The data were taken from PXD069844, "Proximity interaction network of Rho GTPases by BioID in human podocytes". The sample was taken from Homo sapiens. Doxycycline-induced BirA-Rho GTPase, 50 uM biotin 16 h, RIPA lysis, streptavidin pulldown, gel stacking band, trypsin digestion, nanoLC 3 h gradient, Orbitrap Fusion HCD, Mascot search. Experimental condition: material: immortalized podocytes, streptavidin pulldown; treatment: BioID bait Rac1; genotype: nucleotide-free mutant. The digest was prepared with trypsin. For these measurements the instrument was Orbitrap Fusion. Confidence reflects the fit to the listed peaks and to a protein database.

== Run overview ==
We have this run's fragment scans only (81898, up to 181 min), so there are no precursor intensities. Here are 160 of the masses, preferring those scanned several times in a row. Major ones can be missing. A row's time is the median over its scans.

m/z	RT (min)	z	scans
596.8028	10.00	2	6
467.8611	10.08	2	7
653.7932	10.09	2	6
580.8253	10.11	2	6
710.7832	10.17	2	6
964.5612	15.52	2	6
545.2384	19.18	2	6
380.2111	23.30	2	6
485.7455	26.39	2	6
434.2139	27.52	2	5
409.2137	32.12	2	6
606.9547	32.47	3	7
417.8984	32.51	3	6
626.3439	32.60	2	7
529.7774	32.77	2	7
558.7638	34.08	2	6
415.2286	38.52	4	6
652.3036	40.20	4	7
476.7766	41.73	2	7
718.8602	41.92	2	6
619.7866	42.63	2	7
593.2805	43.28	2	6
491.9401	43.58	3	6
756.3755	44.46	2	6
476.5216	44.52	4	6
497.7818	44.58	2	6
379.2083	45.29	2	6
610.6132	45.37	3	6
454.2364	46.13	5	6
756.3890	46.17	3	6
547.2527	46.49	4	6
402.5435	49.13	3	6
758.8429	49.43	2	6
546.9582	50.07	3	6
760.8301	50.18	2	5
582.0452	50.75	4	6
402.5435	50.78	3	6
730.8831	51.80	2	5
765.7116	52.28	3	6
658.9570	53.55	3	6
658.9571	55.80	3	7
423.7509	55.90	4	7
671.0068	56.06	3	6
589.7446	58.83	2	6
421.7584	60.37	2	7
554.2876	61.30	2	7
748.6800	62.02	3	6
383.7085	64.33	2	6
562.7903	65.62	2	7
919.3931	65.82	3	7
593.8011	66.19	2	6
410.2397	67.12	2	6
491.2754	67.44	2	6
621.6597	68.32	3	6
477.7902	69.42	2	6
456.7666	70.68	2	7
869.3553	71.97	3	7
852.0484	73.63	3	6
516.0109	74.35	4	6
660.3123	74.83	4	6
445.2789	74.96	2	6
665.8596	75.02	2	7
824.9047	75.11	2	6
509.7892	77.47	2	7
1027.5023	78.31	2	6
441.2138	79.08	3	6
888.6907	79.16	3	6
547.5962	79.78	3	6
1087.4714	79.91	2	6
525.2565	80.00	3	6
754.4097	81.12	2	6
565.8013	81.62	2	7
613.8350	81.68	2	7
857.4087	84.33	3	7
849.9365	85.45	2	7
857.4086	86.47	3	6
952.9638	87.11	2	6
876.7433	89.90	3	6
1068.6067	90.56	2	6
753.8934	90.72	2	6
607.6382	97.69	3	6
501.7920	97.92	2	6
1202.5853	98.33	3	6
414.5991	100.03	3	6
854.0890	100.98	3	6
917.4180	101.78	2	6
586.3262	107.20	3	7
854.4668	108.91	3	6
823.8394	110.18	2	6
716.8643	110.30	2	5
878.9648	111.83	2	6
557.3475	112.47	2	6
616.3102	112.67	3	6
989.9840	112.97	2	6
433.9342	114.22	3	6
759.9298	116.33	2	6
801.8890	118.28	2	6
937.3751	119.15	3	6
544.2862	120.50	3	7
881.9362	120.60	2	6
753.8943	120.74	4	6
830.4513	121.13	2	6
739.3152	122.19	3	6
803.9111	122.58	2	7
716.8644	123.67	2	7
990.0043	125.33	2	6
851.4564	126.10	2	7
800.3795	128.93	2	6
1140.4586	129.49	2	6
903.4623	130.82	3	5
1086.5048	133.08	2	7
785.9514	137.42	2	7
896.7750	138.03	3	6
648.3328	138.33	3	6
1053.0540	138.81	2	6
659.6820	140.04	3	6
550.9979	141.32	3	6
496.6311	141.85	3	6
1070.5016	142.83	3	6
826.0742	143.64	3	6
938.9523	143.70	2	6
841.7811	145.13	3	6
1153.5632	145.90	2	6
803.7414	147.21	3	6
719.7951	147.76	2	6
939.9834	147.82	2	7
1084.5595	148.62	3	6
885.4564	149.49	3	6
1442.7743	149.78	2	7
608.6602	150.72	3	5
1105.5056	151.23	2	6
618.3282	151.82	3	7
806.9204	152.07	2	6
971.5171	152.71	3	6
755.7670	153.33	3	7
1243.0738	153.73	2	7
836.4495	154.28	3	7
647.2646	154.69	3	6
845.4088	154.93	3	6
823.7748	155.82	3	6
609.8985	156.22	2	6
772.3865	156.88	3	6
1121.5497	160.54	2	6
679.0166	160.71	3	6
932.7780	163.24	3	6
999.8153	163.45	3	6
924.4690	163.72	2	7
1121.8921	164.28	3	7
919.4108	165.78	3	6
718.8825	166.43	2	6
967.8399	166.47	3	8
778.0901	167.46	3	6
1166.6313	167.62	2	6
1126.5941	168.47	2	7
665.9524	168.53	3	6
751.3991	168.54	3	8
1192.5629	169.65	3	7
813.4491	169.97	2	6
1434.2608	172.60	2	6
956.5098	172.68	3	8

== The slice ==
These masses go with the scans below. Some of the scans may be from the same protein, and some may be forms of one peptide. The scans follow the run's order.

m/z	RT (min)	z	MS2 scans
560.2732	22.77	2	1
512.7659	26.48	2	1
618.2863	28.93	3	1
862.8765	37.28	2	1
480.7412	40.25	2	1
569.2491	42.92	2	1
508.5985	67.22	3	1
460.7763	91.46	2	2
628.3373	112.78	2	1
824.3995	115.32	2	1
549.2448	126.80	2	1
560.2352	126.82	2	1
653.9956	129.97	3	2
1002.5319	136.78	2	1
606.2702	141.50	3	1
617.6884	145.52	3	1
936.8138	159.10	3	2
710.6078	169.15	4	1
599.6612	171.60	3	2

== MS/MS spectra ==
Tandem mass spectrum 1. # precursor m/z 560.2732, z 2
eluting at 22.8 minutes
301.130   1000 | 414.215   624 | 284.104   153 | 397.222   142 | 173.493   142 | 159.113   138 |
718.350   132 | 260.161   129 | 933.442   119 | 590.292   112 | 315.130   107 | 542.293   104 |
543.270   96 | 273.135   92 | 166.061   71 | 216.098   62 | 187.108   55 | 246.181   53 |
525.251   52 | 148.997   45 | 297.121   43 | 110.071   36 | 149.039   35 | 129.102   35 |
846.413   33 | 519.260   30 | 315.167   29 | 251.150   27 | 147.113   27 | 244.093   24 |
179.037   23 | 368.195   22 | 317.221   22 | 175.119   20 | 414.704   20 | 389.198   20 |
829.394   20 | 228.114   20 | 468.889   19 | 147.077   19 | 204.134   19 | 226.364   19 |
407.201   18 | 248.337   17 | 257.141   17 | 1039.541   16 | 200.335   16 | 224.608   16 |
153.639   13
Proposed sequence: SVSQQASQER, very strong
Protein: Phosphatidylinositide phosphatase SAC2 (INPP5F, Q9Y2H2)
Assignments: y3-H2O+ 414.215, a2+ 159.113, y6+ 718.350, y8+ 933.442, y5+ 590.292, b2+ 187.108, y7+ 846.413, y4+ 519.260, VSQ internal 315.167, y1+ 175.119, y7-H2O++ 414.704, y7-NH3+ 829.394

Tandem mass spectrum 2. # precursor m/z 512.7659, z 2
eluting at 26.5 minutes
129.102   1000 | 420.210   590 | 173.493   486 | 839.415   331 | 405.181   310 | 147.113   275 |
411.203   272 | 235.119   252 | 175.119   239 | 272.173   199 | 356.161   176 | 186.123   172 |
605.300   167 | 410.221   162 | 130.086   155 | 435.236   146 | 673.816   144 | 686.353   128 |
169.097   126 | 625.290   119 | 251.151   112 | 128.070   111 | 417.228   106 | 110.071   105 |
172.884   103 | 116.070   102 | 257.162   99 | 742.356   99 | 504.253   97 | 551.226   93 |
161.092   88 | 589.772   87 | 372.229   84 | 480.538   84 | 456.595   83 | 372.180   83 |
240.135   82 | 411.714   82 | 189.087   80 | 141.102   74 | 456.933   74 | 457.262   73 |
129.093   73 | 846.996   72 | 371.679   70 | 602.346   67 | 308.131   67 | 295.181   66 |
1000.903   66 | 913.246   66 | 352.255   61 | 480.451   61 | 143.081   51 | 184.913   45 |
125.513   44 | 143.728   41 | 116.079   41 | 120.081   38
Proposed sequence: GKPHTVPC[Carboxymethyl]K, very strong
Protein: Small ribosomal subunit protein uS5 (RPS2, P15880)
Assignments: y1-H2O+ 129.102, y7++ 420.210, y7+ 839.415, y3+ 405.181, y1+ 147.113, y7-H2O++ 411.203, b2+ 186.123, y5+ 605.300, y1-NH3+ 130.086, PHTV internal 435.236, b2-NH3+ 169.097, imm(H) 110.071, y6+ 742.356, y4+ 504.253, y6++ 371.679, b6-H2O+ 602.346, y2+ 308.131

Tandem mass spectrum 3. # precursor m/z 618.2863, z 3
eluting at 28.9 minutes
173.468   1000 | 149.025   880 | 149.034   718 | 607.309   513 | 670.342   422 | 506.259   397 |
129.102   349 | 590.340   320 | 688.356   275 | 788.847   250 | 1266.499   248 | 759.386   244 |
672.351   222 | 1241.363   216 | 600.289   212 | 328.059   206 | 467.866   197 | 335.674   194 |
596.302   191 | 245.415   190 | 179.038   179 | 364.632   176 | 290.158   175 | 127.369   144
Proposed sequence: KETVETAQDDETSSQGK, strong
Protein: Dedicator of cytokinesis protein 11 (DOCK11, Q5JSL3)
Assignments: y6+ 607.309, b6-H2O+ 670.342, y5+ 506.259, y1-H2O+ 129.102, b6+ 688.356, b7+ 759.386, b6-H2O++ 335.674

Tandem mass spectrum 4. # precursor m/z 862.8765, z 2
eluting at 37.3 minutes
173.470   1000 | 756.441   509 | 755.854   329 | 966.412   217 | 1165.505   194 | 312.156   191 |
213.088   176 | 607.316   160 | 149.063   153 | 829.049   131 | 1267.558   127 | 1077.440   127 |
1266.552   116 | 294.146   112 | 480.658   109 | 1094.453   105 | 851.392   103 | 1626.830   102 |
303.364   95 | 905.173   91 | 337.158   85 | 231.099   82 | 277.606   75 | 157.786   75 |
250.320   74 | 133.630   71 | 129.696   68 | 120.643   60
Proposed sequence: ETVETAQDDETSSQGK, strong
Protein: Dedicator of cytokinesis protein 11 (DOCK11, Q5JSL3)
Assignments: y9+ 966.412, y11+ 1165.505, b3-H2O+ 312.156, b2-H2O+ 213.088, y6+ 607.316, y12+ isotope 1267.558, y10-NH3+ 1077.440, y12+ 1266.552, y10+ 1094.453, y8+ 851.392, b2+ 231.099

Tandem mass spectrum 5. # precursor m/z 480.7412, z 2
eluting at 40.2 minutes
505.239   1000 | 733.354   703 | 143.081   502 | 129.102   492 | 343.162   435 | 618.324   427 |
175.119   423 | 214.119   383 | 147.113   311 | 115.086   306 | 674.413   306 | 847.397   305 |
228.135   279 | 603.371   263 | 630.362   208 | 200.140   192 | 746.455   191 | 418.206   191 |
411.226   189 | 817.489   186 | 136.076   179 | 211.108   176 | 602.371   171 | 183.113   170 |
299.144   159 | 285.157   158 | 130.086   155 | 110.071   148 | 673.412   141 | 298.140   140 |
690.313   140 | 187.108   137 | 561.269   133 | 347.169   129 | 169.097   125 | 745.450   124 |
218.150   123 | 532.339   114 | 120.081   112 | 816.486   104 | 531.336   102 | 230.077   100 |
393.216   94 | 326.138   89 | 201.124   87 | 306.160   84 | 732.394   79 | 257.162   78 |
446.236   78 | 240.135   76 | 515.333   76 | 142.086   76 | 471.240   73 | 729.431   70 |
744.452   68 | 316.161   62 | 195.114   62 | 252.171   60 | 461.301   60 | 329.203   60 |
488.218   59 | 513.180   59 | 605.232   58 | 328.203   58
Proposed sequence: LNDISAGDR, very strong
Protein: Protein FAM171B (FAM171B, Q6P995)
Assignments: y5+ 505.239, y7+ 733.354, b3+ 343.162, y6+ 618.324, y1+ 175.119, y8+ 847.397, b2+ 228.135, a2+ 200.140, y4+ 418.206, b2-NH3+ 211.108, y3+ 347.169, b3-NH3+ 326.138, y5-NH3+ 488.218

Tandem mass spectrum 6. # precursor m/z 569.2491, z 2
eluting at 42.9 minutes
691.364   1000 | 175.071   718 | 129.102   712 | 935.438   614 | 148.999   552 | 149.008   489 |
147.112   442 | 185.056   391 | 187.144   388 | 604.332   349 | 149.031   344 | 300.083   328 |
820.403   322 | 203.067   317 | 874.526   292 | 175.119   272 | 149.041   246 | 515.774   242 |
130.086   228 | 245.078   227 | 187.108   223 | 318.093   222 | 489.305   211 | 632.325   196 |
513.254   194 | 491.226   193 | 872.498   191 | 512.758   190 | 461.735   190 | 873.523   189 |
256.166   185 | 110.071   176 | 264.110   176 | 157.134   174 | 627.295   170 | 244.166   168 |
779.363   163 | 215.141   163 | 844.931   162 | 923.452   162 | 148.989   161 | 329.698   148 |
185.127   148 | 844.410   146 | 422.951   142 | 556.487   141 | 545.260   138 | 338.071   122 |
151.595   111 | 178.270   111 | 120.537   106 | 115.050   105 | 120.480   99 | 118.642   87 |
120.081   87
Proposed sequence: DSDESDASALK, very strong
Protein: Dedicator of cytokinesis protein 11 (DOCK11, Q5JSL3)
Assignments: y7+ 691.364, a2+ 175.071, y1-H2O+ 129.102, y9+ 935.438, y1+ 147.112, b2-H2O+ 185.056, y6+ 604.332, b3-H2O+ 300.083, y8+ 820.403, b2+ 203.067, y1-NH3+ 130.086, b3+ 318.093, y5+ 489.305

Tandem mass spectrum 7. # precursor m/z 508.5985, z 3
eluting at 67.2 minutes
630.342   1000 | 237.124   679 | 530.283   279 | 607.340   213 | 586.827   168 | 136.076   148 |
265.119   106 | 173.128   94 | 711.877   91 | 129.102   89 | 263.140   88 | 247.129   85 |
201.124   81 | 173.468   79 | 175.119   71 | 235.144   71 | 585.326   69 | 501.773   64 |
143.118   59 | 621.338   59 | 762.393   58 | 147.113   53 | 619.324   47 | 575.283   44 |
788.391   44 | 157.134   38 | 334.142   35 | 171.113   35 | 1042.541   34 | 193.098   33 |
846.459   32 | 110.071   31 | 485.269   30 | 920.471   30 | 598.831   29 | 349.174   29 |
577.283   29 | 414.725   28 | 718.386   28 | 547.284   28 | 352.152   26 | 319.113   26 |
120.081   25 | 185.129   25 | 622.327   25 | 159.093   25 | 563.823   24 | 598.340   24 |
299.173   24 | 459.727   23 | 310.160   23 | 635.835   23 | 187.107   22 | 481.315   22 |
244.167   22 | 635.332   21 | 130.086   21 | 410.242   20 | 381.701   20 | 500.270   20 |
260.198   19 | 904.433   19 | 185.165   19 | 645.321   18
Proposed sequence: TYSLGSALRPSTS[Formyl]R, very weak or TYSLGSALRPS[Formyl]TSR, very weak or TYSLGS[Formyl]ALRPSTSR, very weak or TYSLGSALRPST[Formyl]SR, very weak
Same sequence; the site is what is uncertain.
Protein: Vimentin (VIM, P08670)
Assignments under the best match: y12++ 630.342, a2+ 237.124, y10++ 530.283, y11++ 586.827, imm(Y) 136.076, b2+ 265.119, SL-CO internal 173.128, y13++ 711.877, SL internal 201.124, y1+ 175.119, y9++ 501.773, LG-CO internal 143.118, y12-H2O++ 621.338, precursor++ 762.393, y5+ 575.283, AL-CO internal 157.134, b3-H2O+ 334.142, LG internal 171.113, y10-NH3+ 1042.541, b3+ 352.152, AL internal 185.129

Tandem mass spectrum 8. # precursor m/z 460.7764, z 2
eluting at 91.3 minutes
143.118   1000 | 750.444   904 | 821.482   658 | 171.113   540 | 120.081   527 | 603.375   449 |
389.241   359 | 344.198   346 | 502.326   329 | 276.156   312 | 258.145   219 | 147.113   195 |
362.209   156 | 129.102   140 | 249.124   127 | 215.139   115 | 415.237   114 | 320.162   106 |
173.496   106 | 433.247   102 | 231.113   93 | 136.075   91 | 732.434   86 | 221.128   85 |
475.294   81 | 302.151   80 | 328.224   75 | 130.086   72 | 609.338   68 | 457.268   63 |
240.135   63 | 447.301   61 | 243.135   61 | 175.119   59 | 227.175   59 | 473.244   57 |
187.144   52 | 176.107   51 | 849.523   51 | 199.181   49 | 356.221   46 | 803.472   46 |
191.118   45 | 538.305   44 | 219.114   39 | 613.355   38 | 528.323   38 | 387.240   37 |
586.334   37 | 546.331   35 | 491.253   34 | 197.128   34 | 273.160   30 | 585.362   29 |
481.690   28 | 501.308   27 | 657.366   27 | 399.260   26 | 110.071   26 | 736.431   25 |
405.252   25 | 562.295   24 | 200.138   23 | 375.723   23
Proposed sequence: VAFTLLEK, very strong
Protein: Synaptobrevin homolog YKT6 (YKT6, O15498)
Assignments: a2+ 143.118, y6+ 750.444, y7+ 821.482, b2+ 171.113, imm(F) 120.081, y5+ 603.375, y3+ 389.241, FTL-H2O internal 344.198, y4+ 502.326, y2+ 276.156, y2-H2O+ 258.145, y1+ 147.113, FTL internal 362.209, y1-H2O+ 129.102, FT internal 249.124, TL internal 215.139, AFT internal 320.162, AFTL internal 433.247, FT-H2O internal 231.113, y6-H2O+ 732.434, FT-CO internal 221.128, FTLL internal 475.294, AFT-H2O internal 302.151, TLL internal 328.224, y1-NH3+ 130.086, TLLE internal 457.268, LE internal 243.135, LL internal 227.175, TL-CO internal 187.144, LL-CO internal 199.181, LLE internal 356.221, y7-H2O+ 803.472, AF-CO internal 191.118, AF internal 219.114, TL-H2O internal 197.128, y5-H2O+ 585.362, y6++ 375.723

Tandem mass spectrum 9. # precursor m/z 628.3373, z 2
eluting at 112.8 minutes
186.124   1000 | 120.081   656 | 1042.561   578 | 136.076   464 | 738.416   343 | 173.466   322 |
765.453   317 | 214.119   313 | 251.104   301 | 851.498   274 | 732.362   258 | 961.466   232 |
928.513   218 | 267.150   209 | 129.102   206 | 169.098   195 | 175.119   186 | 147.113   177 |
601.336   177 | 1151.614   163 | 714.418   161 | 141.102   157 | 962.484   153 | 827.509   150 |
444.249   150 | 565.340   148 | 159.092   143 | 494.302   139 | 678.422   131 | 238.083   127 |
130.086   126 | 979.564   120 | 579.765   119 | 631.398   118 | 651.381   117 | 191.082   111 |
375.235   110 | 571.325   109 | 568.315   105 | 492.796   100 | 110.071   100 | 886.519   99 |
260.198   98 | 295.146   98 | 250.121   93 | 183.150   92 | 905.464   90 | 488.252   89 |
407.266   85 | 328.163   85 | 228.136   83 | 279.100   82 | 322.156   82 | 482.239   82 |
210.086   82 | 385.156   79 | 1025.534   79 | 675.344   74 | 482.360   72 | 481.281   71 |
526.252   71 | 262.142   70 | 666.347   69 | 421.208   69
Proposed sequence: NVNYSLASFLK, very strong
Protein: Dedicator of cytokinesis protein 11 (DOCK11, Q5JSL3)
Assignments: a2+ 186.124, imm(F) 120.081, y9+ 1042.561, imm(Y) 136.076, y7+ 765.453, b2+ 214.119, YS internal 251.104, y8+ 928.513, y1-H2O+ 129.102, y1+ 147.113, y5+ 565.340, y4+ 494.302, y6+ 678.422, y1-NH3+ 130.086, y10++ 571.325, y2+ 260.198, y3+ 407.266, b3+ 328.163, y9-NH3+ 1025.534

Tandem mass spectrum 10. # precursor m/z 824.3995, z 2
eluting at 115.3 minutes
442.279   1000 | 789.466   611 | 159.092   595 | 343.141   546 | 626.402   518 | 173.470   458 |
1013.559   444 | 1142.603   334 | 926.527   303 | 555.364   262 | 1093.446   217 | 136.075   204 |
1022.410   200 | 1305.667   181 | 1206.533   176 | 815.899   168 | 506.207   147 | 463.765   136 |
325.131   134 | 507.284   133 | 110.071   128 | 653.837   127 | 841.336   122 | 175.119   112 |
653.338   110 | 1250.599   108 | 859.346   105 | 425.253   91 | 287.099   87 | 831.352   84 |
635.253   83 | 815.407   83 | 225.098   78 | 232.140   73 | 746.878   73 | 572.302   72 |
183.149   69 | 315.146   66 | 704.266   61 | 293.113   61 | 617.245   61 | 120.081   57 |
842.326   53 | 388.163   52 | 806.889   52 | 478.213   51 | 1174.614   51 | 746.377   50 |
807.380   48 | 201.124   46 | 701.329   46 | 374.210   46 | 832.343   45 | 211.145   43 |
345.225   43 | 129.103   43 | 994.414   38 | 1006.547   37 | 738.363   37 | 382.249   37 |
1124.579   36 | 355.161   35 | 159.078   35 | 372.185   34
Proposed sequence: [Formyl]-QWYESHYALPLGR, strong
Protein: Small ribosomal subunit protein eS8 (RPS8, P62241)
Assignments: y4+ 442.279, y7+ 789.466, imm(W) 159.092, b2+ 343.141, y6+ 626.402, y9+ 1013.559, y10+ 1142.603, y8+ 926.527, y5+ 555.364, b8+ 1093.446, imm(Y) 136.075, b7+ 1022.410, y11+ 1305.667, b9+ 1206.533, precursor-NH3++ 815.899, b3+ 506.207, y8++ 463.765, b2-H2O+ 325.131, y9++ 507.284, imm(H) 110.071, y11++ isotope 653.837, b6-H2O+ 841.336, y1+ 175.119, y11++ 653.338, b6+ 859.346, y4-NH3+ 425.253, a6+ 831.352, b4+ 635.253, precursor-H2O++ 815.407, SH internal 225.098, y2+ 232.140, y12++ isotope 746.878, LP-CO internal 183.149, a2+ 315.146, b5-H2O+ 704.266, YE internal 293.113, b4-H2O+ 617.245, SHY internal 388.163, a3+ 478.213, y12++ 746.377, LP internal 211.145, y3+ 345.225, a7+ 994.414

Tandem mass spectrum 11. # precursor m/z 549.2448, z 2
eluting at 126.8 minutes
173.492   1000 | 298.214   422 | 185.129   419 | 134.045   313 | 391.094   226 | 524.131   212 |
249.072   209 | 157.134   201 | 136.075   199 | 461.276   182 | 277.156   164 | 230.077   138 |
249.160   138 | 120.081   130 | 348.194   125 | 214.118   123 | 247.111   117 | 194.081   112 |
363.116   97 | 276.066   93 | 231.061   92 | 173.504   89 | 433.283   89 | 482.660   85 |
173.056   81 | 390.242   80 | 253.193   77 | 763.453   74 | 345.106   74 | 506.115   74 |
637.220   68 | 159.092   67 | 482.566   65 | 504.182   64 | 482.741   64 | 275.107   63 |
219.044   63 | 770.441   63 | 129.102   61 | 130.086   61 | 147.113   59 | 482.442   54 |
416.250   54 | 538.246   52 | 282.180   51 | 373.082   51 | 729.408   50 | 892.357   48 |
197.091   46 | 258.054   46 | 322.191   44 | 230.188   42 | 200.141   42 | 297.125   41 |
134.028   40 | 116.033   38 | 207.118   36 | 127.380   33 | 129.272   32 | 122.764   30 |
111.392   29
Proposed sequence: ALLYLC[Carboxymethyl]GGDD, very strong
Protein: Annexin A2 (ANXA2, P07355) (or a close relative)
Assignments: b3+ 298.214, b2+ 185.129, y1+ 134.045, C[Carboxymethyl]GGD internal 391.094, y5+ 524.131, y2+ 249.072, a2+ 157.134, imm(Y) 136.075, b4+ 461.276, GGD internal 230.077, y4+ 363.116, C[Carboxymethyl]GG internal 276.066, y2-H2O+ 231.061, a4+ 433.283, LLY internal 390.242, y4-H2O+ 345.106, y5-H2O+ 506.115, y6+ 637.220, y1-H2O+ 116.033

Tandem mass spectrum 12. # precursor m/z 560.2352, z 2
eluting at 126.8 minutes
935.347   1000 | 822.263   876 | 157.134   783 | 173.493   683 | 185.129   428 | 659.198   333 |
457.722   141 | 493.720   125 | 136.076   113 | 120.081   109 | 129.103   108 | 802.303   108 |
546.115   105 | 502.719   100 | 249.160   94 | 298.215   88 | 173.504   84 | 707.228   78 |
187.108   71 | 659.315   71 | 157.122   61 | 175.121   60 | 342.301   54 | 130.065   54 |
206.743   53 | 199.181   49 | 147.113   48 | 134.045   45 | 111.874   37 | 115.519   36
Compared with scan 11, this peptide measures about 21.98 Da heavier. Recurring here: scan 11's b2+, b3+ and y1+. Shifted by that mass: that scan's y5+ to 546.115, y6+ to 659.198.
Proposed sequence: ALLYLC[Carboxymethyl]GGDD + a sodium ion in place of a proton (+21.982 Da) (site open), strong
Protein: Annexin A2 (ANXA2, P07355) (or a close relative)
Assignments: y8+ 935.347, y7+ 822.263, a2+ 157.134, b2+ 185.129, y6+ 659.198, imm(Y) 136.076, y5+ 546.115, b3+ 298.215, y1+ 134.045

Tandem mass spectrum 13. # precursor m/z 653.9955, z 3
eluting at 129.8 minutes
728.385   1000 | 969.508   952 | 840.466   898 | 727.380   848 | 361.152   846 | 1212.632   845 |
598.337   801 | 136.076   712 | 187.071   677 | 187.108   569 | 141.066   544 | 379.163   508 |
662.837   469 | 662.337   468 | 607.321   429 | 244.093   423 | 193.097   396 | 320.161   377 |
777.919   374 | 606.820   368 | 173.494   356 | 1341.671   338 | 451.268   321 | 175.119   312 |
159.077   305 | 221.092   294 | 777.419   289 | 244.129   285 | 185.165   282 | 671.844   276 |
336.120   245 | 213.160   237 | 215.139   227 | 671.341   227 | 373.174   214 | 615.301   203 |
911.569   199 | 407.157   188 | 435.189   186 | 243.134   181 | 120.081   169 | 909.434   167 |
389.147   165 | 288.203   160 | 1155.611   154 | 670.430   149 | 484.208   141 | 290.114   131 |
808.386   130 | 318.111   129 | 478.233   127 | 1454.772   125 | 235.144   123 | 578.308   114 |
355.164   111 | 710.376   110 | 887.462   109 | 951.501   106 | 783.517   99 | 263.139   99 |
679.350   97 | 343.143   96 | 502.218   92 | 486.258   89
Proposed sequence: ADGYVLEGK[Carboxymethyl]ELEFYLR, moderate
Protein: Small ribosomal subunit protein eS8 (RPS8, P62241), if the peptide is right
Assignments: y7+ 969.508, y6+ 840.466, y5+ 727.380, y9+ 1212.632, y4+ 598.337, imm(Y) 136.076, b2+ 187.071, a4+ 379.163, y10-H2O++ isotope 662.837, y10-H2O++ 662.337, y9++ isotope 607.321, b3+ 244.093, GY-CO internal 193.097, GYV internal 320.161, y12++ isotope 777.919, y9++ 606.820, y10+ 1341.671, y3+ 451.268, y1+ 175.119, a2+ 159.077, GY internal 221.092, y12++ 777.419, GK[Carboxymethyl] internal 244.129, VL-CO internal 185.165, y10++ isotope 671.844, DGY internal 336.120, VL internal 213.160, LE-CO internal 215.139, y10++ 671.341, EGK[Carboxymethyl] internal 373.174, b4+ 407.157, DGYV internal 435.189, LE internal 243.134, imm(F) 120.081, b4-H2O+ 389.147, y2+ 288.203, y8+ 1155.611, YV-CO internal 235.144, y8++ 578.308, EGK[Carboxymethyl]-H2O internal 355.164, y14++ 887.462, y7-H2O+ 951.501, YV internal 263.139, EGK[Carboxymethyl]E internal 502.218, LEGK[Carboxymethyl] internal 486.258

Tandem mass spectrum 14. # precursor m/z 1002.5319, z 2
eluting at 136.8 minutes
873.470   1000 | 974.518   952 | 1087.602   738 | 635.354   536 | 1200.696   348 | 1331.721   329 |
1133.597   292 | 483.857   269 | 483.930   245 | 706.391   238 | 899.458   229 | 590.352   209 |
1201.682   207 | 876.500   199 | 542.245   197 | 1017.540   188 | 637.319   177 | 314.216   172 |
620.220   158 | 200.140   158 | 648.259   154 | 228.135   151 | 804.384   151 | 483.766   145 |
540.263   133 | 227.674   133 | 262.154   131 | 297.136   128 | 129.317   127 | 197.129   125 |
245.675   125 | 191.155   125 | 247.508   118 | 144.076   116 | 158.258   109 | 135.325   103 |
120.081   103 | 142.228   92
Proposed sequence: ESLETLMLITPADSGSVLK, strong
Protein: Band 4.1-like protein 5 (EPB41L5, Q9HCM4)
Assignments: y9+ 873.470, y10+ 974.518, y11+ 1087.602, y12+ 1200.696, y13+ 1331.721, b8-H2O+ 899.458, y6+ 590.352, b5-H2O+ 542.245, b7+ 804.384

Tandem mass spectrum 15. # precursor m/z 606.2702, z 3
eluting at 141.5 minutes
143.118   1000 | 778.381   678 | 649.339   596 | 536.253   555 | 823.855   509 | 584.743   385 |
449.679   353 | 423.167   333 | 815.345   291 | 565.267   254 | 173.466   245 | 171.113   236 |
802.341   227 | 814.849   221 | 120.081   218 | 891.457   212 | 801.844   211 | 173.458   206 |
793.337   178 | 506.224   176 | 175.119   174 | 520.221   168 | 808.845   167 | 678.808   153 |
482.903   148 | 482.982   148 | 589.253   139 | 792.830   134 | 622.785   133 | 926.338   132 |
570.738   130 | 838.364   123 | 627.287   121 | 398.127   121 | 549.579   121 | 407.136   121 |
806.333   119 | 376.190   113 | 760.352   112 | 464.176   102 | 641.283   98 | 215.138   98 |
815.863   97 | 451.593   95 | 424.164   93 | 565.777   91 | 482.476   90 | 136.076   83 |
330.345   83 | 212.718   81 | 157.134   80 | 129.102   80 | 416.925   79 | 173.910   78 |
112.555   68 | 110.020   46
Proposed sequence: GLGTDEDSLIEIIC[Carboxymethyl]SR with a calcium ion in place of two protons (+37.947 Da); the site is not settled, strong
Protein: Annexin A2 (ANXA2, P07355) (or a close relative)
Assignments: a2+ 143.118, y6+ 778.381, y5+ 649.339, y4+ 536.253, y14++ 823.855, y3+ 423.167, y14-NH3++ 815.345, b2+ 171.113, y14-H2O++ 814.849, y7+ 891.457, y1+ 175.119, y10++ 622.785, b9+ 926.338, y6-H2O+ 760.352

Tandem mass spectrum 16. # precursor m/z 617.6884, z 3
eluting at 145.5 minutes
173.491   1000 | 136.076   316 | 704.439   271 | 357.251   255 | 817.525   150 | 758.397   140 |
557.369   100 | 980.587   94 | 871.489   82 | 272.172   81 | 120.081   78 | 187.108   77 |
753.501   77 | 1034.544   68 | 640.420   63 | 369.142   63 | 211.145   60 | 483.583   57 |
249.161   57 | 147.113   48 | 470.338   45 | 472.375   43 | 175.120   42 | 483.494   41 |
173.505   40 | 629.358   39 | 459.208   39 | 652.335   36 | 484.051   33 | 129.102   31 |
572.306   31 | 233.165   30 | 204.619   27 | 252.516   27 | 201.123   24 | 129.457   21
Proposed sequence: IK[Carboxymethyl]SLEEIYLFSLPIK, moderate
Protein: Small ribosomal subunit protein uS5 (RPS2, P15880), if the peptide is right
Assignments: imm(Y) 136.076, y6+ 704.439, y3+ 357.251, y7+ 817.525, b6+ 758.397, y5+ 557.369, y8+ 980.587, b7+ 871.489, imm(F) 120.081, b8+ 1034.544, LP internal 211.145, y1+ 147.113, y4+ 470.338, b5+ 629.358, SLEE internal 459.208, y1-H2O+ 129.102, SL internal 201.123

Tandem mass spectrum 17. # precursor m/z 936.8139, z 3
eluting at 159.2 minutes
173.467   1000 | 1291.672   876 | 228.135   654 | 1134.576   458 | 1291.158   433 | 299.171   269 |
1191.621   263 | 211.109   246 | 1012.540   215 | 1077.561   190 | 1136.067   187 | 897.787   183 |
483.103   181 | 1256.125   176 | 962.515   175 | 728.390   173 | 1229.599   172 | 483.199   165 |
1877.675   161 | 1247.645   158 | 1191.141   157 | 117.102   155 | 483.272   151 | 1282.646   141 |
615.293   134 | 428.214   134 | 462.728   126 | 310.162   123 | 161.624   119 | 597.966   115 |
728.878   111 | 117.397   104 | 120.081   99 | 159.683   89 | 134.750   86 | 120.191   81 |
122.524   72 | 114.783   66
Proposed sequence: VQAELDETK[Biotin]IILHNTMESLLER, very weak
Protein: Synaptobrevin homolog YKT6 (YKT6, O15498), if the peptide is right
Assignments: b2+ 228.135, y17++ 1134.576, y20++ 1291.158, b3+ 299.171, b2-NH3+ 211.109, y15++ 1012.540, y12++ 728.390, y10+ 1229.599, y20-NH3++ 1282.646, b4+ 428.214

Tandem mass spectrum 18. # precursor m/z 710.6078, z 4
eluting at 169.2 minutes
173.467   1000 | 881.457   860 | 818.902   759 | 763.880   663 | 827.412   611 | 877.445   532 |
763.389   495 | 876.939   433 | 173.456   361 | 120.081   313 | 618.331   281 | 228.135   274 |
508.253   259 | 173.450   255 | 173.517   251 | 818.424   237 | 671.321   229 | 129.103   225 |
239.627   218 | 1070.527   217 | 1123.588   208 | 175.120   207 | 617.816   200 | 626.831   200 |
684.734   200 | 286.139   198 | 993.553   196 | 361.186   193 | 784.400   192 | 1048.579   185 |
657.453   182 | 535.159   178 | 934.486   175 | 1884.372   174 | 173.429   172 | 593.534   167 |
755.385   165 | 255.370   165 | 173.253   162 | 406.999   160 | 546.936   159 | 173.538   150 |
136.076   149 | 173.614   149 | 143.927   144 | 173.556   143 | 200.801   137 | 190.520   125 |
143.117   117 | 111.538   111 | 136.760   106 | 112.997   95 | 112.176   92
Proposed sequence: GDLENAFLNLVQC[Carboxymethyl]IQNKPLYFADR, strong
Protein: Annexin A2 (ANXA2, P07355)
Assignments: y7+ 881.457, y13-NH3++ 818.902, y13++ 827.412, y14++ isotope 877.445, y12++ 763.389, y14++ 876.939, imm(F) 120.081, y4+ 508.253, y5+ 671.321, b10-NH3+ 1070.527, y9+ 1123.588, y1+ 175.120, y10-NH3++ 617.816, b3+ 286.139, y3+ 361.186, y6+ 784.400, imm(Y) 136.076

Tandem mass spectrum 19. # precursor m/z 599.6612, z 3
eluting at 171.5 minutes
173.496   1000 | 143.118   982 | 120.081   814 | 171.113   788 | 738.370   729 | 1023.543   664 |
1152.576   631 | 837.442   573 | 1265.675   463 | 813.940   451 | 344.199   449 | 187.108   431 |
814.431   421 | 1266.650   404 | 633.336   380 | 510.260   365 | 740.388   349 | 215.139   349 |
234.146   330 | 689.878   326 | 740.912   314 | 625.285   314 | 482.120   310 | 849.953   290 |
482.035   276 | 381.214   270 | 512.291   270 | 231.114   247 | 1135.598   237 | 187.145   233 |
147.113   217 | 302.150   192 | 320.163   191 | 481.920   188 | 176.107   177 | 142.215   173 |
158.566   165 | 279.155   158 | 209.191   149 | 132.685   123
Against scan 8, the neutral mass is about 876.42 Da heavier. Recurring here: scan 8's b2+ and y1+. Shifted by that mass, divided by the ion's charge: scan 8's y2+ to 1152.576 (y9+ here), y3+ to 1265.675 (y10+ here), y6++ to 813.940 (y13++ here).
Proposed sequence: VAFTLLEK[Carboxymethyl]VLDEFSK, moderate
Protein: Synaptobrevin homolog YKT6 (YKT6, O15498), if the peptide is right
Assignments: a2+ 143.118, imm(F) 120.081, b2+ 171.113, y6+ 738.370, y8+ 1023.543, y9+ 1152.576, y7+ 837.442, y10+ 1265.675, y13++ 813.940, y10++ 633.336, y4+ 510.260, TL internal 215.139, y2+ 234.146, y11++ 689.878, y5+ 625.285, y3+ 381.214, TL-CO internal 187.145, y1+ 147.113, AFT-H2O internal 302.150, AFT internal 320.163

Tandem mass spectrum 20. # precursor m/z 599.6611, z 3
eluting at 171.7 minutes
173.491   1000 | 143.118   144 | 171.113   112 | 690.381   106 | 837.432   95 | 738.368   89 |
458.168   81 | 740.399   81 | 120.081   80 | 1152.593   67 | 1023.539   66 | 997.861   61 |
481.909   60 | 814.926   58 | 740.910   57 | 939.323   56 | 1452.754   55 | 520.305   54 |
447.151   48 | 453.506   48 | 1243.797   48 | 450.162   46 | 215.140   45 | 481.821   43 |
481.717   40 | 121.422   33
Proposed sequence: VAFTLLEK[Carboxymethyl]VLDEFSK, weak
Protein: Synaptobrevin homolog YKT6 (YKT6, O15498), if the peptide is right
Assignments: a2+ 143.118, b2+ 171.113, y7+ 837.432, y6+ 738.368, y12++ 740.399, imm(F) 120.081, y9+ 1152.593, y8+ 1023.539

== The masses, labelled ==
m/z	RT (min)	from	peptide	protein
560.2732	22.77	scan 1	SVSQQASQER	INPP5F
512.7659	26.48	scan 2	GKPHTVPC[Carboxymethyl]K	RPS2
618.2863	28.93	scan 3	KETVETAQDDETSSQGK	DOCK11
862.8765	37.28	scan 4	ETVETAQDDETSSQGK	DOCK11
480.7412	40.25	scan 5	LNDISAGDR	FAM171B
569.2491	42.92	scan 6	DSDESDASALK	DOCK11
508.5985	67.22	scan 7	TYSLGSALRPSTS[Formyl]R (site uncertain)	VIM
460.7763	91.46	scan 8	VAFTLLEK	YKT6
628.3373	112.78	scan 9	NVNYSLASFLK	DOCK11
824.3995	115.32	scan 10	[Formyl]-QWYESHYALPLGR	RPS8
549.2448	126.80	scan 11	ALLYLC[Carboxymethyl]GGDD	ANXA2 (or a close relative)
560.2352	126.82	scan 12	ALLYLC[Carboxymethyl]GGDD with a sodium ion in place of a proton (+21.982 Da); the site is not settled	ANXA2 (or a close relative)
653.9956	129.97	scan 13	ADGYVLEGK[Carboxymethyl]ELEFYLR (uncertain)	RPS8, if the peptide is right
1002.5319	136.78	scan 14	ESLETLMLITPADSGSVLK	EPB41L5
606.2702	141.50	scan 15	GLGTDEDSLIEIIC[Carboxymethyl]SR with a calcium ion in place of two protons (+37.947 Da) (unlocalised)	ANXA2 (or a close relative)
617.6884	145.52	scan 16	IK[Carboxymethyl]SLEEIYLFSLPIK (uncertain)	RPS2, if the peptide is right
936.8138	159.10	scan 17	VQAELDETK[Biotin]IILHNTMESLLER (only a guess)	YKT6, if the peptide is right
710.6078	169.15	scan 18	GDLENAFLNLVQC[Carboxymethyl]IQNKPLYFADR	ANXA2
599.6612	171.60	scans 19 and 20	VAFTLLEK[Carboxymethyl]VLDEFSK (uncertain)	YKT6, if the peptide is right

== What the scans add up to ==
- Scans 3, 4, 6 and 9: 4 peptides of Dedicator of cytokinesis protein 11 (DOCK11, Q5JSL3). These scans cover residues 283-299, 672-682 and 1022-1032 of its 2073 residues.
- Scans 11, 12, 15 and 18: 3 peptides of Annexin A2 (ANXA2, P07355). These scans cover residues 120-135, 250-273 and 330-339 of its 339 residues. 2 of the peptides could also come from a close relative.